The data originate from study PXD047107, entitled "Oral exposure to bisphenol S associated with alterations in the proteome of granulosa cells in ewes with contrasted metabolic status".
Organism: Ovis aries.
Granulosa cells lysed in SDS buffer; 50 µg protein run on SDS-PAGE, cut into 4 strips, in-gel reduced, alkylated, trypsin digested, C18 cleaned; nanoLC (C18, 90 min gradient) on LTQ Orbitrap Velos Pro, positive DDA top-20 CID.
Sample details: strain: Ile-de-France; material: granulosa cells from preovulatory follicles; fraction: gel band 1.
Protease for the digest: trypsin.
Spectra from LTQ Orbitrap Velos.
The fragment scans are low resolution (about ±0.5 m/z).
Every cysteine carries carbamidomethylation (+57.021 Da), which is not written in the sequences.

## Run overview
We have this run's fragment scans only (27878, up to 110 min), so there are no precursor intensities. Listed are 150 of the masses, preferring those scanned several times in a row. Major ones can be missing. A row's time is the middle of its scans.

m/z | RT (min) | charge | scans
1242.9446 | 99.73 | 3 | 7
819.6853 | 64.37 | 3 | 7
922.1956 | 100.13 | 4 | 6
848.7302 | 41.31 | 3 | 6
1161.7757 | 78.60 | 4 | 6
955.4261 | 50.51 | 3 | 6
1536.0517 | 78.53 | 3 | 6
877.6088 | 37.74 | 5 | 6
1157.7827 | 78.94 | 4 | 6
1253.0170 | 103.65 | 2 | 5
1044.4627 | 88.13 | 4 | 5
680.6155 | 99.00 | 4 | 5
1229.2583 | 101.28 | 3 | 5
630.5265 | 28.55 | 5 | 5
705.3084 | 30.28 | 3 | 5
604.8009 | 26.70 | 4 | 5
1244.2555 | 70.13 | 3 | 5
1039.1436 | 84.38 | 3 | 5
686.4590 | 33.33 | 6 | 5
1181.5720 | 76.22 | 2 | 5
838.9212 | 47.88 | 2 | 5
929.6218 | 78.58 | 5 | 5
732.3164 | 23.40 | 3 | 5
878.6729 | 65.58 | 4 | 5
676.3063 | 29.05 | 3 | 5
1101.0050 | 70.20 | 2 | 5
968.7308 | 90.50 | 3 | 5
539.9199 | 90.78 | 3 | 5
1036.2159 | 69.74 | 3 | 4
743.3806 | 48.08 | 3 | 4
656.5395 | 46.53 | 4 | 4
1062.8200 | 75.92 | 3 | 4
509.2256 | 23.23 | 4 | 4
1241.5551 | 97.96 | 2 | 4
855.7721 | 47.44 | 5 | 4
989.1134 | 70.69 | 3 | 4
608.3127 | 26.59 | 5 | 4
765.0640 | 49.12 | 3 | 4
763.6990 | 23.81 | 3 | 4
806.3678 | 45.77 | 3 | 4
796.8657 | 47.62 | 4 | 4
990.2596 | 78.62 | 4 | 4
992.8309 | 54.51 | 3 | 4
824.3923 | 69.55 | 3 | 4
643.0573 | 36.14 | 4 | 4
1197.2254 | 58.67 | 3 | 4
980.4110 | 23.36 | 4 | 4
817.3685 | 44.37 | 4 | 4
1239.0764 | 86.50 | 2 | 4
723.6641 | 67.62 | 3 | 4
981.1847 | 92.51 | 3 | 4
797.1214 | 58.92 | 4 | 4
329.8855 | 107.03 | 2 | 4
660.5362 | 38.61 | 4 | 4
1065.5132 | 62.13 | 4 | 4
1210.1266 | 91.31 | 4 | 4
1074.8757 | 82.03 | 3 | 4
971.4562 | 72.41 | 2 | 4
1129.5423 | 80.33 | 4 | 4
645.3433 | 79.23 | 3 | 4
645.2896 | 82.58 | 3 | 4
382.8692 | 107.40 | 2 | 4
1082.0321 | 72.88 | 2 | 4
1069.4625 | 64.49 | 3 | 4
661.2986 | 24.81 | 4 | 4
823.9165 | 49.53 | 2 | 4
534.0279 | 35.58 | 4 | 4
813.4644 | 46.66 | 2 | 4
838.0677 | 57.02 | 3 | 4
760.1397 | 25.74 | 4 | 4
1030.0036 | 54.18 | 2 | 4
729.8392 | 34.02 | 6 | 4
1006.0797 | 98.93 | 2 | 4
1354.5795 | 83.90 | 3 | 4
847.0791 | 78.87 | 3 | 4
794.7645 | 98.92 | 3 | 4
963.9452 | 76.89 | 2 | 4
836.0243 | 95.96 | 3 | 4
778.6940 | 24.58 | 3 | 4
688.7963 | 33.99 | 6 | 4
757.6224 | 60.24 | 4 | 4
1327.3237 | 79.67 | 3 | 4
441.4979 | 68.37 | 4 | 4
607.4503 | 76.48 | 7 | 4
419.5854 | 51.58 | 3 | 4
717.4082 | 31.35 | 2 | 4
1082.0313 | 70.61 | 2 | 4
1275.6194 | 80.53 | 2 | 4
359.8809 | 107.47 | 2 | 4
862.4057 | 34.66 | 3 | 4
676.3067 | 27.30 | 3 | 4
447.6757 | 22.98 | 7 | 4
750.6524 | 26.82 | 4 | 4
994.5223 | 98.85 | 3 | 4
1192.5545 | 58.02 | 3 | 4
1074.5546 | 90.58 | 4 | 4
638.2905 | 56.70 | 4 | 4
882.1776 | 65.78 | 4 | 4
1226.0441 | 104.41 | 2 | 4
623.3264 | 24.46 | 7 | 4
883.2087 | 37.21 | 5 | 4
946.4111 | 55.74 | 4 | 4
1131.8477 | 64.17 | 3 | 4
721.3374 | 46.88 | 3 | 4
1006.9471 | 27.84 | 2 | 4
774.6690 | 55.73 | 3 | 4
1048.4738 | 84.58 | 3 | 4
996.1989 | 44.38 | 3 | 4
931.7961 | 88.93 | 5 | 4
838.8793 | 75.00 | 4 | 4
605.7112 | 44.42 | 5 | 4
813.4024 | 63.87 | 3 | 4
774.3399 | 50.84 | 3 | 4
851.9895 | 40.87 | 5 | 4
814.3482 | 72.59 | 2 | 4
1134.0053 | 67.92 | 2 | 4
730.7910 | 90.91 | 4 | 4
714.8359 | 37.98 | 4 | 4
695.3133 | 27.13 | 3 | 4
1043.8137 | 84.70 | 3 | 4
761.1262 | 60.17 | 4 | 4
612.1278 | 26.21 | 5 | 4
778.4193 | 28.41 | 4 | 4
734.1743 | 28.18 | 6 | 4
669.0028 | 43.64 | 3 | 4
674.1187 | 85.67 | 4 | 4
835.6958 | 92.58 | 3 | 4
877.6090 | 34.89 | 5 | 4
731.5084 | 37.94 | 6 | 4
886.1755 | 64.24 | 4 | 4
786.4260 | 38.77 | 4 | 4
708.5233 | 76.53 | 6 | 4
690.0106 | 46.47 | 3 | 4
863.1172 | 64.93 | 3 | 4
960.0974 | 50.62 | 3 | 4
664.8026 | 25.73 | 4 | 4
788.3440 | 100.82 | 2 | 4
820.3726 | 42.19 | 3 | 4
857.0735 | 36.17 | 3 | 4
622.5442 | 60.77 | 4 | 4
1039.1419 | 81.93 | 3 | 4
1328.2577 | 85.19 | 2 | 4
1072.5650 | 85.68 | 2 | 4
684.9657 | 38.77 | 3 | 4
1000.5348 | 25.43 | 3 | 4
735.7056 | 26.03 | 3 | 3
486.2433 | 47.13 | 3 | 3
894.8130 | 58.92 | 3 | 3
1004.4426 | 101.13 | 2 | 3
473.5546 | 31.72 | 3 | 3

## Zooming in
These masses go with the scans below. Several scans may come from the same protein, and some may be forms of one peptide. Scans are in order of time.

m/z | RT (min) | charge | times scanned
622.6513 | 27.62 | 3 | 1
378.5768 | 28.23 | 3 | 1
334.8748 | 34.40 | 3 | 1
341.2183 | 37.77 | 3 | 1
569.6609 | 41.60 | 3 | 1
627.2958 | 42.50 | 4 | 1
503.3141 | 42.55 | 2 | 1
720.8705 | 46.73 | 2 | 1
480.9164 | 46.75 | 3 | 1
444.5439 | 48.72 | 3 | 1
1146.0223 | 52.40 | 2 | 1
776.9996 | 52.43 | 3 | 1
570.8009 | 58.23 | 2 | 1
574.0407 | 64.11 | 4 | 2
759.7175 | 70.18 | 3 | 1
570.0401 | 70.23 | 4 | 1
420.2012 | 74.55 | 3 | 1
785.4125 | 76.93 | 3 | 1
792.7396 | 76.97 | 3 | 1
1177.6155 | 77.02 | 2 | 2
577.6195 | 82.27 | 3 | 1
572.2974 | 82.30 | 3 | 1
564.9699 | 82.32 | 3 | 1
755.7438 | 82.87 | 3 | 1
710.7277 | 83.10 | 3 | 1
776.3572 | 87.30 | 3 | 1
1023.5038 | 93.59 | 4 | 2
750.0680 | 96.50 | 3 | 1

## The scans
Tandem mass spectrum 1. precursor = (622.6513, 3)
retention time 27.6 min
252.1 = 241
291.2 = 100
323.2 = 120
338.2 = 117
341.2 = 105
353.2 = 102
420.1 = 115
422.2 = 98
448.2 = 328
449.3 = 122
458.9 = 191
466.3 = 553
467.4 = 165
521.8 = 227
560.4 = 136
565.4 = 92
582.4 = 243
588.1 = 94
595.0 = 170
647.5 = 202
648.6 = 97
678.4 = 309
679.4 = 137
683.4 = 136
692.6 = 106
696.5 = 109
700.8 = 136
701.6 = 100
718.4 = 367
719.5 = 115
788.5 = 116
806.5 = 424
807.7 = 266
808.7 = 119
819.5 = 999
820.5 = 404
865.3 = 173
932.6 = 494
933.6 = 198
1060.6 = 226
Annotated peaks:
b2	252.1
b3	353.2
b4-H2O	448.2
b8-H2O²⁺	458.9
b4	466.3
b4+i	467.4
y4	560.4
y10²⁺	595.0
y5	647.5
y5+i	648.6
b6	678.4
b6+i	679.4
y12²⁺	700.8
y6	718.4
y6+i	719.5
b7-H2O	788.5
b7	806.5
b7+i	807.7
y7	819.5
y7+i	820.5
y15²⁺	865.3
y8	932.6
y8+i	933.6
y9	1060.6
Suggested sequence: HNTIPDKQITASSYYK 99%
Source protein: Hyaluronan and proteoglycan link protein 3 (JEQ12_007709, A0A835ZXX5)

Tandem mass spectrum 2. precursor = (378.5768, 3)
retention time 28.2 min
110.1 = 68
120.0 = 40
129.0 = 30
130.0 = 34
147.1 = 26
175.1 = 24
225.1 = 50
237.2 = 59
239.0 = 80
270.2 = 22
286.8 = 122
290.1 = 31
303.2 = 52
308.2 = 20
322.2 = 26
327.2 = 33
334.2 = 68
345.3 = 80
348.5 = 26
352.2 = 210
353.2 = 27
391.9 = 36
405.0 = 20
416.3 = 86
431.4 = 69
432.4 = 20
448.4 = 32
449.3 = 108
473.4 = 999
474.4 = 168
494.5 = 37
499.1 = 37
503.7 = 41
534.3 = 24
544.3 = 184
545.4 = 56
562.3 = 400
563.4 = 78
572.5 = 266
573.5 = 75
Annotated peaks:
y1	147.1
y5²⁺	286.8
y2	303.2
b3	352.2
b3+i	353.2
y7²⁺	391.9
y3	416.3
y8²⁺	448.4
b4	449.3
y4	473.4
y4+i	474.4
b5-H2O	544.3
b5-H2O+i	545.4
b5	562.3
b5+i	563.4
y5	572.5
y5+i	573.5
Suggested sequence: HTLPLVGLRK 99%
Source protein: Protein disulfide-isomerase A4 (JEQ12_015860, A0A6P7E144)

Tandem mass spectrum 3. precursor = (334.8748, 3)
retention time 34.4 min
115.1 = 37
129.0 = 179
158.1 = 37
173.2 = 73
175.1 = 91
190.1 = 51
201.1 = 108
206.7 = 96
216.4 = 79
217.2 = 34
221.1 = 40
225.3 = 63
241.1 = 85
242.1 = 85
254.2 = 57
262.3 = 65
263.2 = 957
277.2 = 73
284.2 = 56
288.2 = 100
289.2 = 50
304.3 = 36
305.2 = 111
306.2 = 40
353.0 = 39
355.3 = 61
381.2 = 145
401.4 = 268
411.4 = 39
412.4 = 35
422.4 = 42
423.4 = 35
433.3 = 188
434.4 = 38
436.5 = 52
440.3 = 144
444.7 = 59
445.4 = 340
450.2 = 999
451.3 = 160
Annotated peaks:
y1	175.1
b2	242.1
y2-NH3	305.2
y6²⁺	381.2
y3-NH3	433.3
y3-NH3+i	434.4
b4	440.3
y7²⁺	445.4
y3	450.2
y3+i	451.3
Suggested sequence: LKTPIQFR 98%
Source protein: Coagulation factor X (F10, A0AC11E440)

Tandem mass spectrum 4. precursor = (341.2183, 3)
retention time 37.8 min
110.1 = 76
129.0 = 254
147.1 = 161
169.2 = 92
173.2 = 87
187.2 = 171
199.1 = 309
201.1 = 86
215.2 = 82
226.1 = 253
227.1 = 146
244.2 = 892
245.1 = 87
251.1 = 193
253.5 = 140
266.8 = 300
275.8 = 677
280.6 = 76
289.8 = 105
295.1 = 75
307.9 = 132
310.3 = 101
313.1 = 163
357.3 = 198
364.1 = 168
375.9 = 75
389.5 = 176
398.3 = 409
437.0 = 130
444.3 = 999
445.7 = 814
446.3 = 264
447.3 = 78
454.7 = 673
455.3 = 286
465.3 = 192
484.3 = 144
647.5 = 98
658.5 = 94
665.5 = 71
Annotated peaks:
immonium H	110.1
y1	147.1
a2	199.1
y2-H2O	226.1
y2	244.2
b5-H2O²⁺	280.6
b5²⁺	289.8
y3	357.3
b3	364.1
y7²⁺	398.3
y4	444.3
y8²⁺	454.7
b4	465.3
y6	658.5
b6	665.5
Suggested sequence: LIHTLSLPK 99%
Source protein: Uncharacterized protein (LOC101111083, A0AC11BDC5)

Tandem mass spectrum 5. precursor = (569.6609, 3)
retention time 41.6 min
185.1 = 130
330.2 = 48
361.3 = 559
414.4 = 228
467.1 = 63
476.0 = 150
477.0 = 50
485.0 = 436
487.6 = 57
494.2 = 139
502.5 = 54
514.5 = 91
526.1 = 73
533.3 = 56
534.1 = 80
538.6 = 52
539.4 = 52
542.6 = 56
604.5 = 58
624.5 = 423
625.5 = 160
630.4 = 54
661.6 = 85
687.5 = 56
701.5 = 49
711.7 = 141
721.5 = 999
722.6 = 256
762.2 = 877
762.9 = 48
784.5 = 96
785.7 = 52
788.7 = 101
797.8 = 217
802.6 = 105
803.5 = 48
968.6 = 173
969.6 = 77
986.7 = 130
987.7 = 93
Annotated peaks:
b2	185.1
y7²⁺	361.3
y4	414.4
y9²⁺	476.0
b9-H2O²⁺	485.0
b9²⁺	494.2
b10²⁺	542.6
y11²⁺	604.5
y6	624.5
y6+i	625.5
y13²⁺	711.7
y7	721.5
y7+i	722.6
y14²⁺	762.2
y15-H2O²⁺	788.7
y15²⁺	797.8
b9-H2O	968.6
b9	986.7
b9+i	987.7
Suggested sequence: IATTLKENDPPIPVAK 99%
Source protein: Protein disulfide-isomerase A4 (JEQ12_015860, A0A6P7E144)

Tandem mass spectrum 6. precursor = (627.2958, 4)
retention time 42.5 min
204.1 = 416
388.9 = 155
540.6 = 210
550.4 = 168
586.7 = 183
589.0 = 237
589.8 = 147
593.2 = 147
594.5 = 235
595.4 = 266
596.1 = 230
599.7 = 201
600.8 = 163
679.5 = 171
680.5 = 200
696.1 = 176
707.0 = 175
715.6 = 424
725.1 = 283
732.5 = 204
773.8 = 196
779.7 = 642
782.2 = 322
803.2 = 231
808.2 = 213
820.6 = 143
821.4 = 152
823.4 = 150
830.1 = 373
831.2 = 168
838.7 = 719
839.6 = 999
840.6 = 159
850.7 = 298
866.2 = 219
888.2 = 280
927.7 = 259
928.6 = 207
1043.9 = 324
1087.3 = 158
Annotated peaks:
y7²⁺	388.9
y5	550.4
y6	679.5
y18³⁺	696.1
y12²⁺	707.0
y19³⁺	725.1
y20³⁺	779.7
y21³⁺	803.2
b14²⁺	808.2
y14²⁺	850.7
b15²⁺	866.2
y18²⁺	1043.9
y19²⁺	1087.3
Suggested sequence: VAYSDDGVTWTEYKDPETSKSK 99%
Source protein: Hyaluronan and proteoglycan link protein 3 (JEQ12_007709, A0A835ZXX5)

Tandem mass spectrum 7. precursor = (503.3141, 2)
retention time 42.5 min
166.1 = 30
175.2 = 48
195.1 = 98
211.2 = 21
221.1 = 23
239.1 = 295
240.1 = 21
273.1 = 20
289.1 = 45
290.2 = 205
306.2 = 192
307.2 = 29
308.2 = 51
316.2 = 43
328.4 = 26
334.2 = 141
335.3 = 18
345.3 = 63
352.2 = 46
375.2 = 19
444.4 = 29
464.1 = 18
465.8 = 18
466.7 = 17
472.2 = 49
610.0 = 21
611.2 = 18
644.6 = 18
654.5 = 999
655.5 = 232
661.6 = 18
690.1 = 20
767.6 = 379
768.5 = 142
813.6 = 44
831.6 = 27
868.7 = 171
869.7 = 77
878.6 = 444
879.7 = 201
Relative to scan 2, the neutral mass is about 128.09 Da lighter. Shared peaks include that scan's b3. Moved by the same mass: that scan's y2 to 175.2 (y1 here), y4 to 345.3 (y3 here), y5 to 444.4 (y4 here).
Annotated peaks:
y1	175.2
a2	211.2
b2-H2O	221.1
b2	239.1
b3-H2O	334.2
y3	345.3
b3	352.2
y4	444.4
y6	654.5
y6+i	655.5
y7	767.6
y7+i	768.5
b8-H2O	813.6
b8	831.6
y8	868.7
y8+i	869.7
Suggested sequence: HTLPLVGLR 99%
Source protein: Protein disulfide-isomerase A4 (JEQ12_015860, A0A6P7E144)

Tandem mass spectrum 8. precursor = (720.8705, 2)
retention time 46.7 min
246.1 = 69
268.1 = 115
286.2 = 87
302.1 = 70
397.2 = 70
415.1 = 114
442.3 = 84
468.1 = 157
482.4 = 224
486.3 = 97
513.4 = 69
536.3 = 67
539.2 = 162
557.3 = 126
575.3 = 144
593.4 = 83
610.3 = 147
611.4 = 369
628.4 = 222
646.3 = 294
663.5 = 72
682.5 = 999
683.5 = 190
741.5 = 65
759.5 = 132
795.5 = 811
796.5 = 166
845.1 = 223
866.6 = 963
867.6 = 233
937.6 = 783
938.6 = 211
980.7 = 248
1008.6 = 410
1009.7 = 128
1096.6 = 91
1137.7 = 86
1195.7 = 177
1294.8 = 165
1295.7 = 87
Annotated peaks:
b3-H2O	286.2
b4-H2O	415.1
y4	482.4
b5-H2O	486.3
b6-H2O	557.3
b6	575.3
y5-H2O	593.4
y5	611.4
b7-H2O	628.4
b7	646.3
y13²⁺	663.5
y6	682.5
y6+i	683.5
b8-H2O	741.5
b8	759.5
y7	795.5
y7+i	796.5
y8	866.6
y8+i	867.6
y9	937.6
y9+i	938.6
y10	1008.6
y10+i	1009.7
b11	1096.6
y11	1137.7
b12	1195.7
b13	1294.8
b13+i	1295.7
Suggested sequence: DSTEAAAIAEHVVK 99%
Source protein: Protein disulfide-isomerase A4 (JEQ12_015860, A0A6P7E144)

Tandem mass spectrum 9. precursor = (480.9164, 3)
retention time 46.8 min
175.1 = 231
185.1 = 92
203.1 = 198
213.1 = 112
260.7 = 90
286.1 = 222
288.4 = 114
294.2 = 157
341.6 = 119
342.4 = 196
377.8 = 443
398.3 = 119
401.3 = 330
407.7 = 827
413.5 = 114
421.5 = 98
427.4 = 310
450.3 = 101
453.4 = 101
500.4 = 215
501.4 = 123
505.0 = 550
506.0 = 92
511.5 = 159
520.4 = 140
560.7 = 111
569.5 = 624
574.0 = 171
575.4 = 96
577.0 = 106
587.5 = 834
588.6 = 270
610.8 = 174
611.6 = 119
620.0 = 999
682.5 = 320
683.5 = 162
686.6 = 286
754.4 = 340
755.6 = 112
Annotated peaks:
a2	175.1
b2-H2O	185.1
b2	203.1
b3-H2O	286.1
y7²⁺	398.3
y10²⁺	505.0
y11²⁺	569.5
b6	575.4
y12²⁺	620.0
y6	682.5
y6+i	683.5
Suggested sequence: DSTEAAAIAEHVVK 99%
Source protein: Protein disulfide-isomerase A4 (JEQ12_015860, A0A6P7E144)

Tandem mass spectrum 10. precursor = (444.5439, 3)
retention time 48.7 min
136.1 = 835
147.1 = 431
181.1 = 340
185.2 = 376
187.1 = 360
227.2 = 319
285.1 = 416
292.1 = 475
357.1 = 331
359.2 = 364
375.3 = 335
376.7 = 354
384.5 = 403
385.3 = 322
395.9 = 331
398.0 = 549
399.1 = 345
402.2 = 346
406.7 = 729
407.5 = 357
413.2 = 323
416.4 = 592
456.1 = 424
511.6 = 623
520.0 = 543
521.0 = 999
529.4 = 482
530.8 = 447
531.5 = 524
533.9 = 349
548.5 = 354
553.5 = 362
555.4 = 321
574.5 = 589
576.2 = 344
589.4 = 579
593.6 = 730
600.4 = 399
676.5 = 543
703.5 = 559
Annotated peaks:
y3	359.2
y8²⁺	416.4
b12²⁺	530.8
y6	574.5
y7	703.5
Suggested sequence: AAAGTEQESGASPR 90%
Source protein: DUF4605 domain-containing protein (JEQ12_017204, A0A836D4E0)

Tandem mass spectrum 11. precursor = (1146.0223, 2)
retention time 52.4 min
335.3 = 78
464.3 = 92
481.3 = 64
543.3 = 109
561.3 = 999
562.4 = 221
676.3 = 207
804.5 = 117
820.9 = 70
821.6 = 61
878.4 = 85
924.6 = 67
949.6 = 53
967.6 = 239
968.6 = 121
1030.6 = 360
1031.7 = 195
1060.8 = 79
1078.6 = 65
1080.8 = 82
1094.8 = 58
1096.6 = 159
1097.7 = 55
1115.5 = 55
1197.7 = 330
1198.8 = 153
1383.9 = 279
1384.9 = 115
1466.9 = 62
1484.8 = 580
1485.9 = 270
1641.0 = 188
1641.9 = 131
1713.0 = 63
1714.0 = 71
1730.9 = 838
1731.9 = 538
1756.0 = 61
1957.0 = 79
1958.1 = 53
Annotated peaks:
y3	335.3
y4	464.3
y5-H2O	543.3
y5	561.3
y5+i	562.4
y6	676.3
y7	804.5
y14²⁺	820.9
y15²⁺	878.4
y8-H2O	949.6
y8	967.6
y8+i	968.6
y9-H2O	1078.6
b10	1094.8
y9	1096.6
y9+i	1097.7
y10	1197.7
y10+i	1198.8
y11	1383.9
y11+i	1384.9
y12-H2O	1466.9
y12	1484.8
y12+i	1485.9
y14	1641.0
y14+i	1641.9
b15-H2O	1713.0
b15	1730.9
b15+i	1731.9
y15	1756.0
b17	1957.0
b17+i	1958.1
Suggested sequence: VAYSDDGVTWTEYKDPETSK 99%
Source protein: Hyaluronan and proteoglycan link protein 3 (JEQ12_007709, A0A835ZXX5)

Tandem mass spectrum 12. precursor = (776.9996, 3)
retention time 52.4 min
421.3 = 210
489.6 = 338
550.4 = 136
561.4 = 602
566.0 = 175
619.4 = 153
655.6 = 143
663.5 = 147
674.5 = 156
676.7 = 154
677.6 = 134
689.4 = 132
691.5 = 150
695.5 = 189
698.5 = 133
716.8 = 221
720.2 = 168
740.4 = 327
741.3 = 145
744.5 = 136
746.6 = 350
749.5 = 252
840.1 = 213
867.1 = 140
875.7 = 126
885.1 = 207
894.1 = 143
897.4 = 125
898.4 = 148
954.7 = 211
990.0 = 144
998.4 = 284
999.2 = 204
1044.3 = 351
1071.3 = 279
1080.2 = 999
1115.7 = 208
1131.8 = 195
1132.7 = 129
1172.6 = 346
Annotated peaks:
b4	421.3
y5	561.4
y6	676.7
b6	689.4
y19³⁺	744.5
b7	746.6
b15²⁺	885.1
y18-H2O²⁺	1071.3
y18²⁺	1080.2
y19²⁺	1115.7
Suggested sequence: VAYSDDGVTWTEYKDPETSK and a calcium ion in place of two protons (+37.947 Da), position not fixed by the fragments 40%
Source protein: Hyaluronan and proteoglycan link protein 3 (JEQ12_007709, A0A835ZXX5), if the peptide is right

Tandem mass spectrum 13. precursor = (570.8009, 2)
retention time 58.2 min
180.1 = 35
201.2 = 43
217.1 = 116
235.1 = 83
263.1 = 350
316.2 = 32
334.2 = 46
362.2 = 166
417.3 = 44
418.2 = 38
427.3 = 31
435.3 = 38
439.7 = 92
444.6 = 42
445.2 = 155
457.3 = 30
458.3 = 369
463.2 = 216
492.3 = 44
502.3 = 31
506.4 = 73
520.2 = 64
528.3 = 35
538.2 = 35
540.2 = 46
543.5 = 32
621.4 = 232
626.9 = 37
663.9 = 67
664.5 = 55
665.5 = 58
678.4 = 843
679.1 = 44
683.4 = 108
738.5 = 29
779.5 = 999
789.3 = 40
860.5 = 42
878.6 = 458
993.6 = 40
Annotated peaks:
a2	235.1
b2	263.1
a3	334.2
b3	362.2
a4	435.3
y8²⁺	439.7
b4-H2O	445.2
y4	458.3
b4	463.2
a5	492.3
b5-H2O	502.3
b5	520.2
y5	621.4
b6-H2O	665.5
y6	678.4
b6	683.4
y7	779.5
y8-H2O	860.5
y8	878.6
y9	993.6
Suggested sequence: FDVTGYPTIK 99%
Source protein: Protein disulfide-isomerase A4 (JEQ12_015860, A0A6P7E144)

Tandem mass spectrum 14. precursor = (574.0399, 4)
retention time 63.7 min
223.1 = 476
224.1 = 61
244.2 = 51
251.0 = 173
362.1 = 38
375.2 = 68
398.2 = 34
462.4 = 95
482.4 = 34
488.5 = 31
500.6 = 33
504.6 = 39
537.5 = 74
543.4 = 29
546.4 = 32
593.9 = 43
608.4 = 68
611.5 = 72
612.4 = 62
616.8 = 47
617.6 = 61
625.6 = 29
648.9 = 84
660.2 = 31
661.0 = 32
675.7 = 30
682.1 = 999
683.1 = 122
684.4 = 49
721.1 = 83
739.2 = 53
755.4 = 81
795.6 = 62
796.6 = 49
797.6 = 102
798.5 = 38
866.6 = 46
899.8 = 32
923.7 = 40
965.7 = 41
Compared with scan 8, the neutral mass is about 852.40 Da heavier. Shared peaks include that scan's y4, y5, y7 and y8.
Annotated peaks:
a2	223.1
b2	251.0
y4	482.4
y5	611.5
y18³⁺	648.9
y19³⁺	682.1
y14²⁺	721.1
y7	795.6
b15-H2O²⁺	797.6
y8	866.6
Suggested sequence: SYVM[+15.9949]DIKDSTEAAAIAEHVVK 99%
Source protein: Protein disulfide-isomerase A4 (JEQ12_015860, A0A6P7E144)

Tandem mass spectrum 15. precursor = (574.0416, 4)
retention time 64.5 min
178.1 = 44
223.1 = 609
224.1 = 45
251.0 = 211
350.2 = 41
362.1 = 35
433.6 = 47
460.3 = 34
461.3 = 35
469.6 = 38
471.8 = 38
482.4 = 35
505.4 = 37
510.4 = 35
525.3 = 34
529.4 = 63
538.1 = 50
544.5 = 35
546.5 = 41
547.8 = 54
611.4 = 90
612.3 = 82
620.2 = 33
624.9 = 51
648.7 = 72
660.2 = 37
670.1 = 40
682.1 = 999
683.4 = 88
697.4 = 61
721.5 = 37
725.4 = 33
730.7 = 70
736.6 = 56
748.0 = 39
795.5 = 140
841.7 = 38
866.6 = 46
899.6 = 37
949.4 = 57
The same precursor as scan 14. Shared peaks include scan 14's b2, y4, y5, y7 and y8.
Annotated peaks:
a2	223.1
b2	251.0
b3	350.2
y4	482.4
y5	611.4
y19³⁺ or y6	682.1
b19³⁺	683.4
b6	725.4
y7	795.5
y8	866.6
Suggested sequence: SYVM[+15.9949]DIKDSTEAAAIAEHVVK 99%
Source protein: Protein disulfide-isomerase A4 (JEQ12_015860, A0A6P7E144)

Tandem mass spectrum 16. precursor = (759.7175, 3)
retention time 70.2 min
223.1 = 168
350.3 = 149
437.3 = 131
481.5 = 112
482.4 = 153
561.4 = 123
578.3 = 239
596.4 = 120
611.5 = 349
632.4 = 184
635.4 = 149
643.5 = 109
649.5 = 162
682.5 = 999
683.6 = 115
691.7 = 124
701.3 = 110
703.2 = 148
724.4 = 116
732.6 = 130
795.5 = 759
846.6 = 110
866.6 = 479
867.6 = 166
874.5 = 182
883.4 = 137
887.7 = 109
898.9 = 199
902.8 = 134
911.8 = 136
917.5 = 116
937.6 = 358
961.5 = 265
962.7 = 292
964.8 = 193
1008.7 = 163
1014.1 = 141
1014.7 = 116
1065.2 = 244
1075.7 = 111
Against scan 14, the neutral mass is about 16.00 Da lighter. Shared peaks include scan 14's y4, y5, y7 and y8. Shifted by that mass, divided by the ion's charge: that scan's y18³⁺ to 643.5.
Annotated peaks:
a2	223.1
b3	350.3
y4	482.4
b5-H2O	578.3
b5	596.4
y5	611.5
b11²⁺	635.4
y18³⁺	643.5
y6	682.5
y6+i	683.6
y7	795.5
y8	866.6
y8+i	867.6
y17²⁺ or b17²⁺	898.9
y9	937.6
y18²⁺	964.8
y10	1008.7
y19²⁺	1014.1
Suggested sequence: SYVMDIKDSTEAAAIAEHVVK 99%
Source protein: Protein disulfide-isomerase A4 (JEQ12_015860, A0A6P7E144)

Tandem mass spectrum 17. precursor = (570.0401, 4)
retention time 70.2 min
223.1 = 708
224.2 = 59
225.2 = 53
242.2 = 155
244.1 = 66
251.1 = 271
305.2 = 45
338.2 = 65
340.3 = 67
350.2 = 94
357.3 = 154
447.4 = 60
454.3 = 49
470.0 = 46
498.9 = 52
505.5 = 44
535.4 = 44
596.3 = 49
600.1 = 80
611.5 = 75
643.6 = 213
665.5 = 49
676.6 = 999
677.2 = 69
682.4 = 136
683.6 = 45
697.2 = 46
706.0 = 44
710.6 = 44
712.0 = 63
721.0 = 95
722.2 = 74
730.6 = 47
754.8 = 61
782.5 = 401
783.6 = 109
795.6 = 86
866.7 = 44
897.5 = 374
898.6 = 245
The same neutral mass as scan 16, at another charge and at about the same time. Recurring here: that scan's b3, b5, y6, y7, y8 and y18³⁺.
Annotated peaks:
a2	223.1
b2	251.1
b3	350.2
b5	596.3
y18³⁺	643.6
y19³⁺	676.6
y6	682.4
y14²⁺	721.0
y7	795.6
y8	866.7
Suggested sequence: SYVMDIKDSTEAAAIAEHVVK 99%
Source protein: Protein disulfide-isomerase A4 (JEQ12_015860, A0A6P7E144)

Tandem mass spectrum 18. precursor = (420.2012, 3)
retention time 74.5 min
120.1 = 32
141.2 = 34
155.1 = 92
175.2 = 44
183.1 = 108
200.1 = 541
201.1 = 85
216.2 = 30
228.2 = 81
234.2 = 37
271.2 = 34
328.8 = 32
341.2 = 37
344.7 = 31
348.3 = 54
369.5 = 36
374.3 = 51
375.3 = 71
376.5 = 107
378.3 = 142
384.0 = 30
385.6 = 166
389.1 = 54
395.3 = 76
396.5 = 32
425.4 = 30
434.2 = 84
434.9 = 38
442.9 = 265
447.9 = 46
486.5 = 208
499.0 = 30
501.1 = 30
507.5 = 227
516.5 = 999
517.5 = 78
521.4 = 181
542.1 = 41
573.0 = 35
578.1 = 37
Annotated peaks:
immonium F	120.1
y1	175.2
a2	200.1
b2	228.2
y3	374.3
b3	375.3
y7²⁺	442.9
b8²⁺ or y8-H2O²⁺	507.5
y8²⁺	516.5
y4	521.4
y9²⁺	573.0
Suggested sequence: NIFEVPFQAR with a calcium ion in place of two protons (+37.947 Da); the site is not settled 90%
Source protein: Hyaluronan and proteoglycan link protein 3 (JEQ12_007709, A0A835ZXX5)

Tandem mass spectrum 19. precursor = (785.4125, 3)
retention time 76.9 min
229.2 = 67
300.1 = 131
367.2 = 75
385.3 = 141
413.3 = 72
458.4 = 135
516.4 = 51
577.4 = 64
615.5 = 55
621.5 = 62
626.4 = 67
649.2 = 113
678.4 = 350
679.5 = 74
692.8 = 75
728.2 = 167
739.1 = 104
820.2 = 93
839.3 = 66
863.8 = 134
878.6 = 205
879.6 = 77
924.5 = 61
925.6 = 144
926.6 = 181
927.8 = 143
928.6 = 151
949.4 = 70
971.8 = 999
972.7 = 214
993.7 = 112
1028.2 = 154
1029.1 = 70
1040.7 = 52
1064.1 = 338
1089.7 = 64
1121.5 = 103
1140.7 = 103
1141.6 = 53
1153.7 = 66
Compared with scan 13, this peptide measures about 1213.63 Da heavier. Shared peaks include that scan's y4, y5, y6, y8 and y9.
Annotated peaks:
b2	229.2
b3	300.1
a4	385.3
b4	413.3
y4	458.4
y5	621.5
y11²⁺	649.2
y6	678.4
y6+i	679.5
y12²⁺	692.8
y13²⁺	728.2
b14²⁺	739.1
y15²⁺	820.2
b16²⁺	839.3
y16²⁺	863.8
y8	878.6
y8+i	879.6
b18²⁺	949.4
y18²⁺	971.8
y9	993.7
y19²⁺	1028.2
b11-H2O	1040.7
y20²⁺	1064.1
y21²⁺	1121.5
y10	1140.7
y10+i	1141.6
Suggested sequence: IDAISESALASRFDVTGYPTIK 99%
Source protein: Protein disulfide-isomerase A4 (JEQ12_015860, A0A6P7E144)

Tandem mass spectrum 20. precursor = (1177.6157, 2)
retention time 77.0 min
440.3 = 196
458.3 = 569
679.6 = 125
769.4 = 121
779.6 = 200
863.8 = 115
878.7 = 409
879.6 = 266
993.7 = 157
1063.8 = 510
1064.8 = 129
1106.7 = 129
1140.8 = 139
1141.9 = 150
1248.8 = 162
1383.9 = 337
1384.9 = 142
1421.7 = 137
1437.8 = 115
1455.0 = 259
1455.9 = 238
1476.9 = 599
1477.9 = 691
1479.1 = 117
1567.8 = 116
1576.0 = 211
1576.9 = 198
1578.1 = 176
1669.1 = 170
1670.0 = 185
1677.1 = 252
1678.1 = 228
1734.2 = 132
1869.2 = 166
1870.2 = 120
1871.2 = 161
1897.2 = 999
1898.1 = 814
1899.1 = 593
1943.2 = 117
The same neutral mass as scan 19, at another charge and at about the same time. Shared peaks include that scan's y4, y8, y9, y10, y16²⁺ and y20²⁺.
Annotated peaks:
y4	458.3
b8-H2O	769.4
y7	779.6
y16²⁺	863.8
y8	878.7
y8+i	879.6
y9	993.7
y20²⁺	1063.8
y10	1140.8
y12	1383.9
y12+i	1384.9
y13-NH3	1437.8
y13	1455.0
y13+i	1455.9
b14	1476.9
b14+i	1477.9
b15	1576.0
b15+i	1576.9
b16	1677.1
b16+i	1678.1
b18	1897.2
b18+i	1898.1
Suggested sequence: IDAISESALASRFDVTGYPTIK 99%
Source protein: Protein disulfide-isomerase A4 (JEQ12_015860, A0A6P7E144)

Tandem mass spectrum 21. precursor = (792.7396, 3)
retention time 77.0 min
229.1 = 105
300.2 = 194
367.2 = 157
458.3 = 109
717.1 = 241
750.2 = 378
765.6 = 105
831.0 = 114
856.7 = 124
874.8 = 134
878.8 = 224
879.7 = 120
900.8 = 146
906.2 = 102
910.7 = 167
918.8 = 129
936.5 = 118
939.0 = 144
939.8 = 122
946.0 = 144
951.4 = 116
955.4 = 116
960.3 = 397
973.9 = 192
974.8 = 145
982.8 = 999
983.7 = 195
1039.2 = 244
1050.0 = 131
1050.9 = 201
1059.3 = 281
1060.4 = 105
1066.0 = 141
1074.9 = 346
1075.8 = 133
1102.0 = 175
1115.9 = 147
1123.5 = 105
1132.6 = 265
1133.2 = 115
Against scan 20, this peptide measures about 21.98 Da heavier. Shared peaks include that scan's y4. Moved by the same mass, divided by the ion's charge: that scan's y16²⁺ to 874.8, y20²⁺ to 1074.9.
Annotated peaks:
b2	229.1
b3	300.2
y4	458.3
y20³⁺	717.1
b14²⁺	750.2
y15²⁺	831.0
y16²⁺	874.8
y8 or b17²⁺	878.8
b9	900.8
y17²⁺	939.0
b18²⁺	960.3
y18-H2O²⁺	973.9
y18²⁺	982.8
y19²⁺	1039.2
b20²⁺	1059.3
y20-H2O²⁺	1066.0
y20²⁺	1074.9
b21²⁺	1115.9
Suggested sequence: IDAISESALASRFDVTGYPTIK + a sodium ion in place of a proton (+21.982 Da) (site open) 90%
Source protein: Protein disulfide-isomerase A4 (JEQ12_015860, A0A6P7E144)

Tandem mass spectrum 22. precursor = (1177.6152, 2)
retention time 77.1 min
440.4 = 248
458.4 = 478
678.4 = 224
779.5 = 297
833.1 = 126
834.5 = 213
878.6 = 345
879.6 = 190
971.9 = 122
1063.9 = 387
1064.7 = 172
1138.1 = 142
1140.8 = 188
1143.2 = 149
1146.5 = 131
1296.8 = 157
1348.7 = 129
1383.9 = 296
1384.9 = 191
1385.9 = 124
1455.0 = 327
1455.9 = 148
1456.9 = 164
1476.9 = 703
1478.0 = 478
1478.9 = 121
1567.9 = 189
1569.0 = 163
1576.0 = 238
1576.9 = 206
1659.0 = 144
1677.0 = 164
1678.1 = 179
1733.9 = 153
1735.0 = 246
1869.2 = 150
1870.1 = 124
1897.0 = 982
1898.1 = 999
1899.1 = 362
The same neutral mass as scan 19, at another charge and at about the same time. Recurring here: that scan's y4, y6, y8, y10 and y20²⁺.
Annotated peaks:
y4-H2O	440.4
y4	458.4
y6	678.4
y7	779.5
y8	878.6
y8+i	879.6
y18²⁺ or b10	971.9
y20²⁺	1063.9
y10	1140.8
y11	1296.8
y12	1383.9
y12+i	1384.9
y13	1455.0
y13+i	1455.9
b14	1476.9
b14+i	1478.0
y14	1567.9
y14+i	1569.0
b15	1576.0
b15+i	1576.9
b16-H2O	1659.0
b16	1677.0
b16+i	1678.1
b17	1733.9
b18	1897.0
b18+i	1898.1
Suggested sequence: IDAISESALASRFDVTGYPTIK 99%
Source protein: Protein disulfide-isomerase A4 (JEQ12_015860, A0A6P7E144)

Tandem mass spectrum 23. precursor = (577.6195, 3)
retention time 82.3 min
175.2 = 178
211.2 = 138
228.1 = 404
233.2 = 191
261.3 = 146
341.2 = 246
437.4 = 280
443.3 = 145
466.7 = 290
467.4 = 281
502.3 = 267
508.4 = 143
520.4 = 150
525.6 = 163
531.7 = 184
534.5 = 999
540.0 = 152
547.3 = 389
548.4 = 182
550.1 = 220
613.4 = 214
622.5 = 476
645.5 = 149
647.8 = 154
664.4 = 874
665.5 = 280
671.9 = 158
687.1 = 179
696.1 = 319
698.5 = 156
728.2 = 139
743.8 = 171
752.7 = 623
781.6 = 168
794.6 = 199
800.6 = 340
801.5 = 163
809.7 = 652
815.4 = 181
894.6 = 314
Annotated peaks:
y1	175.2
b2-NH3	211.2
b2	228.1
b3	341.2
y3	437.4
y8²⁺	502.3
b9²⁺	534.5
y4-H2O	547.3
y10²⁺	622.5
b11²⁺	647.8
y5	664.4
y5+i	665.5
y11²⁺	696.1
y12²⁺	752.7
y13-H2O²⁺	800.6
y13²⁺	809.7
Suggested sequence: INLFDSPLEVQYVR + a calcium ion in place of two protons (+37.947 Da) (site open) 90%
Source protein: Hyaluronan and proteoglycan link protein 3 (JEQ12_007709, A0A835ZXX5)

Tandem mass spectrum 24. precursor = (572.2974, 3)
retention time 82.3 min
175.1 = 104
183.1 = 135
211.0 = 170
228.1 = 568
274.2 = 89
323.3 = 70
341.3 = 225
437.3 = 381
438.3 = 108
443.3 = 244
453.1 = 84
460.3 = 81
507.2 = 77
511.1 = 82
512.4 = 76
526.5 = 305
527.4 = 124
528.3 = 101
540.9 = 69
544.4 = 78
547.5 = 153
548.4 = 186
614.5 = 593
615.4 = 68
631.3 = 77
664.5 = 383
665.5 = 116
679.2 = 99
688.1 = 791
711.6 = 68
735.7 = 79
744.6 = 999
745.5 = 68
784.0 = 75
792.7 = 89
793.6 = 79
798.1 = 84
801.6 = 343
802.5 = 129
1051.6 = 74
Compared with scan 23, this peptide measures about 15.97 Da lighter. Recurring here: scan 23's b2, b3, y1, y3 and y5. Moved by the same mass, divided by the ion's charge: that scan's b9²⁺ to 526.5, y10²⁺ to 614.5, y11²⁺ to 688.1, y12²⁺ to 744.6, y13²⁺ to 801.6.
Annotated peaks:
y1	175.1
b2-NH3	211.0
b2	228.1
y2	274.2
b3-H2O	323.3
b3	341.3
y3	437.3
y3+i	438.3
a4	460.3
b9²⁺	526.5
y4-NH3	548.4
y10²⁺	614.5
y5	664.5
y5+i	665.5
y11²⁺	688.1
y12²⁺	744.6
y13-H2O²⁺	792.7
y13²⁺	801.6
b9	1051.6
Suggested sequence: INLFDSPLEVQYVR, carrying a sodium ion in place of a proton (+21.982 Da) at an undetermined site 90%
Source protein: Hyaluronan and proteoglycan link protein 3 (JEQ12_007709, A0A835ZXX5)

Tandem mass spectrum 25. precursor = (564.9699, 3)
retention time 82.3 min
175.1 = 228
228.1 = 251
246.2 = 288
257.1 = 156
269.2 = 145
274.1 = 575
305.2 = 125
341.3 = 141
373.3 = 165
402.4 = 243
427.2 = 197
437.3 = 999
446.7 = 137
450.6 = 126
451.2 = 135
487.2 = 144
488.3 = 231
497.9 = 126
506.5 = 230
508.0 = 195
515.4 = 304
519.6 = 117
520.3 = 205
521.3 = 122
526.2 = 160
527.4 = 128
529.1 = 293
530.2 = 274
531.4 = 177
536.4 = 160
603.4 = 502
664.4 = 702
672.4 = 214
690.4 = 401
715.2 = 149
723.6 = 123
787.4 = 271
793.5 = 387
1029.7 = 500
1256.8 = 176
Compared with scan 24, the neutral mass is about 21.98 Da lighter. Shared peaks include scan 24's b2, b3, y1, y2, y3 and y5. Shifted by that mass, divided by the ion's charge: scan 24's b9 to 1029.7, b9²⁺ to 515.4.
Annotated peaks:
y1	175.1
b2	228.1
y2-NH3	257.1
y2	274.1
b3	341.3
y3	437.3
b4	488.3
b9-H2O²⁺	506.5
b9²⁺	515.4
y10²⁺ or b5	603.4
y5	664.4
b6-H2O	672.4
b6	690.4
b7	787.4
y6	793.5
b9	1029.7
b11	1256.8
Suggested sequence: INLFDSPLEVQYVR 98%
Source protein: Hyaluronan and proteoglycan link protein 3 (JEQ12_007709, A0A835ZXX5)

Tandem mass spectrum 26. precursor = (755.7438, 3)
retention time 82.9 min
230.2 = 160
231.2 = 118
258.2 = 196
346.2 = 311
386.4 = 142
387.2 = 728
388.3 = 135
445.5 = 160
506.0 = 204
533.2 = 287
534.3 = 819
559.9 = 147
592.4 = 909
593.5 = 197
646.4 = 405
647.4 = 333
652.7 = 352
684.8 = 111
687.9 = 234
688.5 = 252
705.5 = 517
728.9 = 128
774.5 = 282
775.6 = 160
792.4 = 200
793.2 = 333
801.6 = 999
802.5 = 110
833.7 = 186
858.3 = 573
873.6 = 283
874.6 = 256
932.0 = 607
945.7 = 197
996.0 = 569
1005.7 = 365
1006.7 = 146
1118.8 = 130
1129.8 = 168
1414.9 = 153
Annotated peaks:
b2-H2O	258.2
y3	346.2
b3-NH3	387.2
b3-NH3+i	388.3
y4	445.5
b4-H2O	533.2
b4-NH3	534.3
y10²⁺	559.9
y5	592.4
y5+i	593.5
b5-H2O	646.4
y12²⁺	652.7
y13²⁺	687.9
y6	705.5
b6-H2O	774.5
b6-H2O+i	775.6
b6	792.4
y15²⁺	801.6
y7	833.7
y16²⁺	858.3
y17²⁺	932.0
y18²⁺	996.0
y9	1005.7
y9+i	1006.7
y10	1118.8
Suggested sequence: QFQFIQVAGQLGDKIFVGNR 99%
Source protein: Hyaluronan and proteoglycan link protein 3 (JEQ12_007709, A0A835ZXX5)

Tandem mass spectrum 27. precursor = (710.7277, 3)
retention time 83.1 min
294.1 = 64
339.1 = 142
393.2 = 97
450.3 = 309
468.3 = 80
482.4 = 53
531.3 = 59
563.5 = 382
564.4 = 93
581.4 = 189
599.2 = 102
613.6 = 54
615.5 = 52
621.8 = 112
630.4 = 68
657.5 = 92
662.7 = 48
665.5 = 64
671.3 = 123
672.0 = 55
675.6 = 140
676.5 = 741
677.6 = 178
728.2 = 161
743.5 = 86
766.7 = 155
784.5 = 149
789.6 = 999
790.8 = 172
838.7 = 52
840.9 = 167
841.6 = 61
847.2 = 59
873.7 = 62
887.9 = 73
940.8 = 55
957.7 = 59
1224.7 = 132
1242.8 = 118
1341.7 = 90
Annotated peaks:
y2	294.1
y6²⁺ or b3-H2O	339.1
y3	393.2
y4	450.3
b4-H2O	468.3
y5	563.5
b5-H2O	581.4
b5	599.2
b11²⁺	621.8
b12²⁺	671.3
y6	676.5
y6+i	677.6
b13²⁺	728.2
y14²⁺	766.7
b14²⁺	784.5
y7	789.6
y7+i	790.8
b15²⁺	840.9
y16²⁺	887.9
b11-H2O	1224.7
b11	1242.8
b12	1341.7
Suggested sequence: EVQELLKDGDDVIIIGVFK 99%
Source protein: Protein disulfide-isomerase A4 (JEQ12_015860, A0A6P7E144)

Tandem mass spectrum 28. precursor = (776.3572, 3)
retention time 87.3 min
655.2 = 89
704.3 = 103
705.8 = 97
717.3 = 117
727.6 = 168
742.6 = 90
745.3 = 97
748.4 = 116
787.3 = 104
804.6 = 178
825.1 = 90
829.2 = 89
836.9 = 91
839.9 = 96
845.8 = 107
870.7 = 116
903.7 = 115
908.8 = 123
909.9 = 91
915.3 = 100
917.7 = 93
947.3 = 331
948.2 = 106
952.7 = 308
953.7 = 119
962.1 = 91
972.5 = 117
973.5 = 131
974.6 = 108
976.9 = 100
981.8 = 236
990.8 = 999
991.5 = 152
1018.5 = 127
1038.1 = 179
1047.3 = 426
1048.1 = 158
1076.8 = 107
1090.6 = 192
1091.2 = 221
Annotated peaks:
b12²⁺	705.8
y7	804.6
b15²⁺	870.7
y15²⁺	903.7
y8	917.7
y16²⁺	947.3
b8	952.7
b8+i	953.7
y17²⁺	990.8
y9	1018.5
y18²⁺	1047.3
y19²⁺	1090.6
Suggested sequence: FSISSDYNLEDTLSELSIQK plus a calcium ion in place of two protons (+37.947 Da), site not determined 90%
Source protein: Uncharacterized protein (LOC101111083, A0AC11BDC5)

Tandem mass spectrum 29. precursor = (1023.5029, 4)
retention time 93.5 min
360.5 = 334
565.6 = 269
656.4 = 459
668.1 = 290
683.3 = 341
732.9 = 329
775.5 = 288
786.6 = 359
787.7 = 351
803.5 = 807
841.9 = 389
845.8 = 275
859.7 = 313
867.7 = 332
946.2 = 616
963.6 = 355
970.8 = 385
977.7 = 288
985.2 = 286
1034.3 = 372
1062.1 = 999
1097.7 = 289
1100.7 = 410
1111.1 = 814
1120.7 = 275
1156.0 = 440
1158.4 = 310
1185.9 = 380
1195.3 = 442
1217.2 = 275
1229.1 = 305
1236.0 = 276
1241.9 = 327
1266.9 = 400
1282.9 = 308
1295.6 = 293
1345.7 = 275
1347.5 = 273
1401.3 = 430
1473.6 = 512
Annotated peaks: no ion series assigned
Suggested sequence: no reliable match

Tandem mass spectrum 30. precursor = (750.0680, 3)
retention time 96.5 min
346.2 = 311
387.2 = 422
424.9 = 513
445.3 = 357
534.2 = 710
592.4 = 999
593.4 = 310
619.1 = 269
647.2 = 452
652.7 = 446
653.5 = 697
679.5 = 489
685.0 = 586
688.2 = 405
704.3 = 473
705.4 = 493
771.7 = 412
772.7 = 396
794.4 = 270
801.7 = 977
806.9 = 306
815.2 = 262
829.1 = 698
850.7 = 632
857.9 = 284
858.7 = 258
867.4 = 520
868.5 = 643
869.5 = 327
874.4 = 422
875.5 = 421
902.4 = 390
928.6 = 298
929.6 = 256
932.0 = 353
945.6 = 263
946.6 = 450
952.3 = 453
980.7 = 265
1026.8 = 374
Compared with scan 26, the neutral mass is about 17.03 Da lighter. Recurring here: that scan's y4, y5, y6, y12²⁺, y13²⁺, y15²⁺, y16²⁺ and y17²⁺.
Annotated peaks:
y3	346.2
b3	387.2
y4	445.3
b4	534.2
y5	592.4
y5+i	593.4
y12²⁺	652.7
y13²⁺	688.2
y6	705.4
y15²⁺	801.7
b15²⁺	829.1
y16²⁺	857.9
b7	874.4
b16²⁺	902.4
y17²⁺	932.0
b8	945.6
b17²⁺	952.3
b18²⁺	980.7
Suggested sequence: [-17.0265]-QFQFIQVAGQLGDKIFVGNR 99%
Source protein: Hyaluronan and proteoglycan link protein 3 (JEQ12_007709, A0A835ZXX5)

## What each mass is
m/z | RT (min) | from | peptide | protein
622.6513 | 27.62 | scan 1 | HNTIPDKQITASSYYK | Hyaluronan and proteoglycan link protein 3 (A0A835ZXX5)
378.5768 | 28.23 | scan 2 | HTLPLVGLRK | Protein disulfide-isomerase A4 (A0A6P7E144)
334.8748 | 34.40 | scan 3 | LKTPIQFR | F10
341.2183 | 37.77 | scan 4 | LIHTLSLPK | Uncharacterized protein (A0AC11BDC5)
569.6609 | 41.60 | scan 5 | IATTLKENDPPIPVAK | Protein disulfide-isomerase A4 (A0A6P7E144)
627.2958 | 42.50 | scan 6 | VAYSDDGVTWTEYKDPETSKSK | Hyaluronan and proteoglycan link protein 3 (A0A835ZXX5)
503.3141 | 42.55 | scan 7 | HTLPLVGLR | Protein disulfide-isomerase A4 (A0A6P7E144)
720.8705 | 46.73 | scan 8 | DSTEAAAIAEHVVK | Protein disulfide-isomerase A4 (A0A6P7E144)
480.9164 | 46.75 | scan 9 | DSTEAAAIAEHVVK | Protein disulfide-isomerase A4 (A0A6P7E144)
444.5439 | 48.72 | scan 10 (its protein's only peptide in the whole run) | AAAGTEQESGASPR | DUF4605 domain-containing protein (A0A836D4E0) (rests on one peptide)
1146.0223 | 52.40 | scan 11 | VAYSDDGVTWTEYKDPETSK | Hyaluronan and proteoglycan link protein 3 (A0A835ZXX5)
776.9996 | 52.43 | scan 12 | VAYSDDGVTWTEYKDPETSK plus a calcium ion in place of two protons (+37.947 Da), site not determined (only a guess) | Hyaluronan and proteoglycan link protein 3 (A0A835ZXX5), if the peptide is right
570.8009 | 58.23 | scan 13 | FDVTGYPTIK | Protein disulfide-isomerase A4 (A0A6P7E144)
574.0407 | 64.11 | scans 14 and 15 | SYVM[+15.9949]DIKDSTEAAAIAEHVVK | Protein disulfide-isomerase A4 (A0A6P7E144)
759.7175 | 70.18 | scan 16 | SYVMDIKDSTEAAAIAEHVVK | Protein disulfide-isomerase A4 (A0A6P7E144)
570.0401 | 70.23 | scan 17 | SYVMDIKDSTEAAAIAEHVVK | Protein disulfide-isomerase A4 (A0A6P7E144)
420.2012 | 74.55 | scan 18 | NIFEVPFQAR + a calcium ion in place of two protons (+37.947 Da) (site open) | Hyaluronan and proteoglycan link protein 3 (A0A835ZXX5)
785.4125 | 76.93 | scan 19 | IDAISESALASRFDVTGYPTIK | Protein disulfide-isomerase A4 (A0A6P7E144)
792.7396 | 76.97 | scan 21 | IDAISESALASRFDVTGYPTIK with a sodium ion in place of a proton (+21.982 Da); the site is not settled | Protein disulfide-isomerase A4 (A0A6P7E144)
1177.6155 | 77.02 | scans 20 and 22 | IDAISESALASRFDVTGYPTIK | Protein disulfide-isomerase A4 (A0A6P7E144)
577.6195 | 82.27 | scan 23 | INLFDSPLEVQYVR + a calcium ion in place of two protons (+37.947 Da) (site open) | Hyaluronan and proteoglycan link protein 3 (A0A835ZXX5)
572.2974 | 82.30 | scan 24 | INLFDSPLEVQYVR with a sodium ion in place of a proton (+21.982 Da) (unlocalised) | Hyaluronan and proteoglycan link protein 3 (A0A835ZXX5)
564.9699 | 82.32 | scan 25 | INLFDSPLEVQYVR | Hyaluronan and proteoglycan link protein 3 (A0A835ZXX5)
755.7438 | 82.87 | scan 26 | QFQFIQVAGQLGDKIFVGNR | Hyaluronan and proteoglycan link protein 3 (A0A835ZXX5)
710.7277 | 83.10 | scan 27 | EVQELLKDGDDVIIIGVFK | Protein disulfide-isomerase A4 (A0A6P7E144)
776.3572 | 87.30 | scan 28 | FSISSDYNLEDTLSELSIQK + a calcium ion in place of two protons (+37.947 Da) (site open) | Uncharacterized protein (A0AC11BDC5)
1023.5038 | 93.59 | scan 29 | no label | -
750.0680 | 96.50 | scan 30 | [-17.0265]-QFQFIQVAGQLGDKIFVGNR | Hyaluronan and proteoglycan link protein 3 (A0A835ZXX5)

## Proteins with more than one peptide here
- Scans 1, 6, 11, 18, 23, 24, 25, 26 and 30: 6 peptides of Hyaluronan and proteoglycan link protein 3 (JEQ12_007709, A0A835ZXX5). These scans cover residues 210-229, 236-249, 281-296, 364-385 and 399-408 of its 805 residues. Scan 12 may belong here too.
- Scans 2, 5, 7, 8, 9, 13, 14, 15, 16, 17, 19, 20, 21, 22 and 27: 8 peptides of Protein disulfide-isomerase A4 (JEQ12_015860, A0A6P7E144). These scans cover residues 104-141, 295-313 and 371-401 of its 644 residues.
- Scans 4 and 28: 2 peptides of Uncharacterized protein (LOC101111083, A0AC11BDC5). These scans cover residues 303-331 of its 416 residues.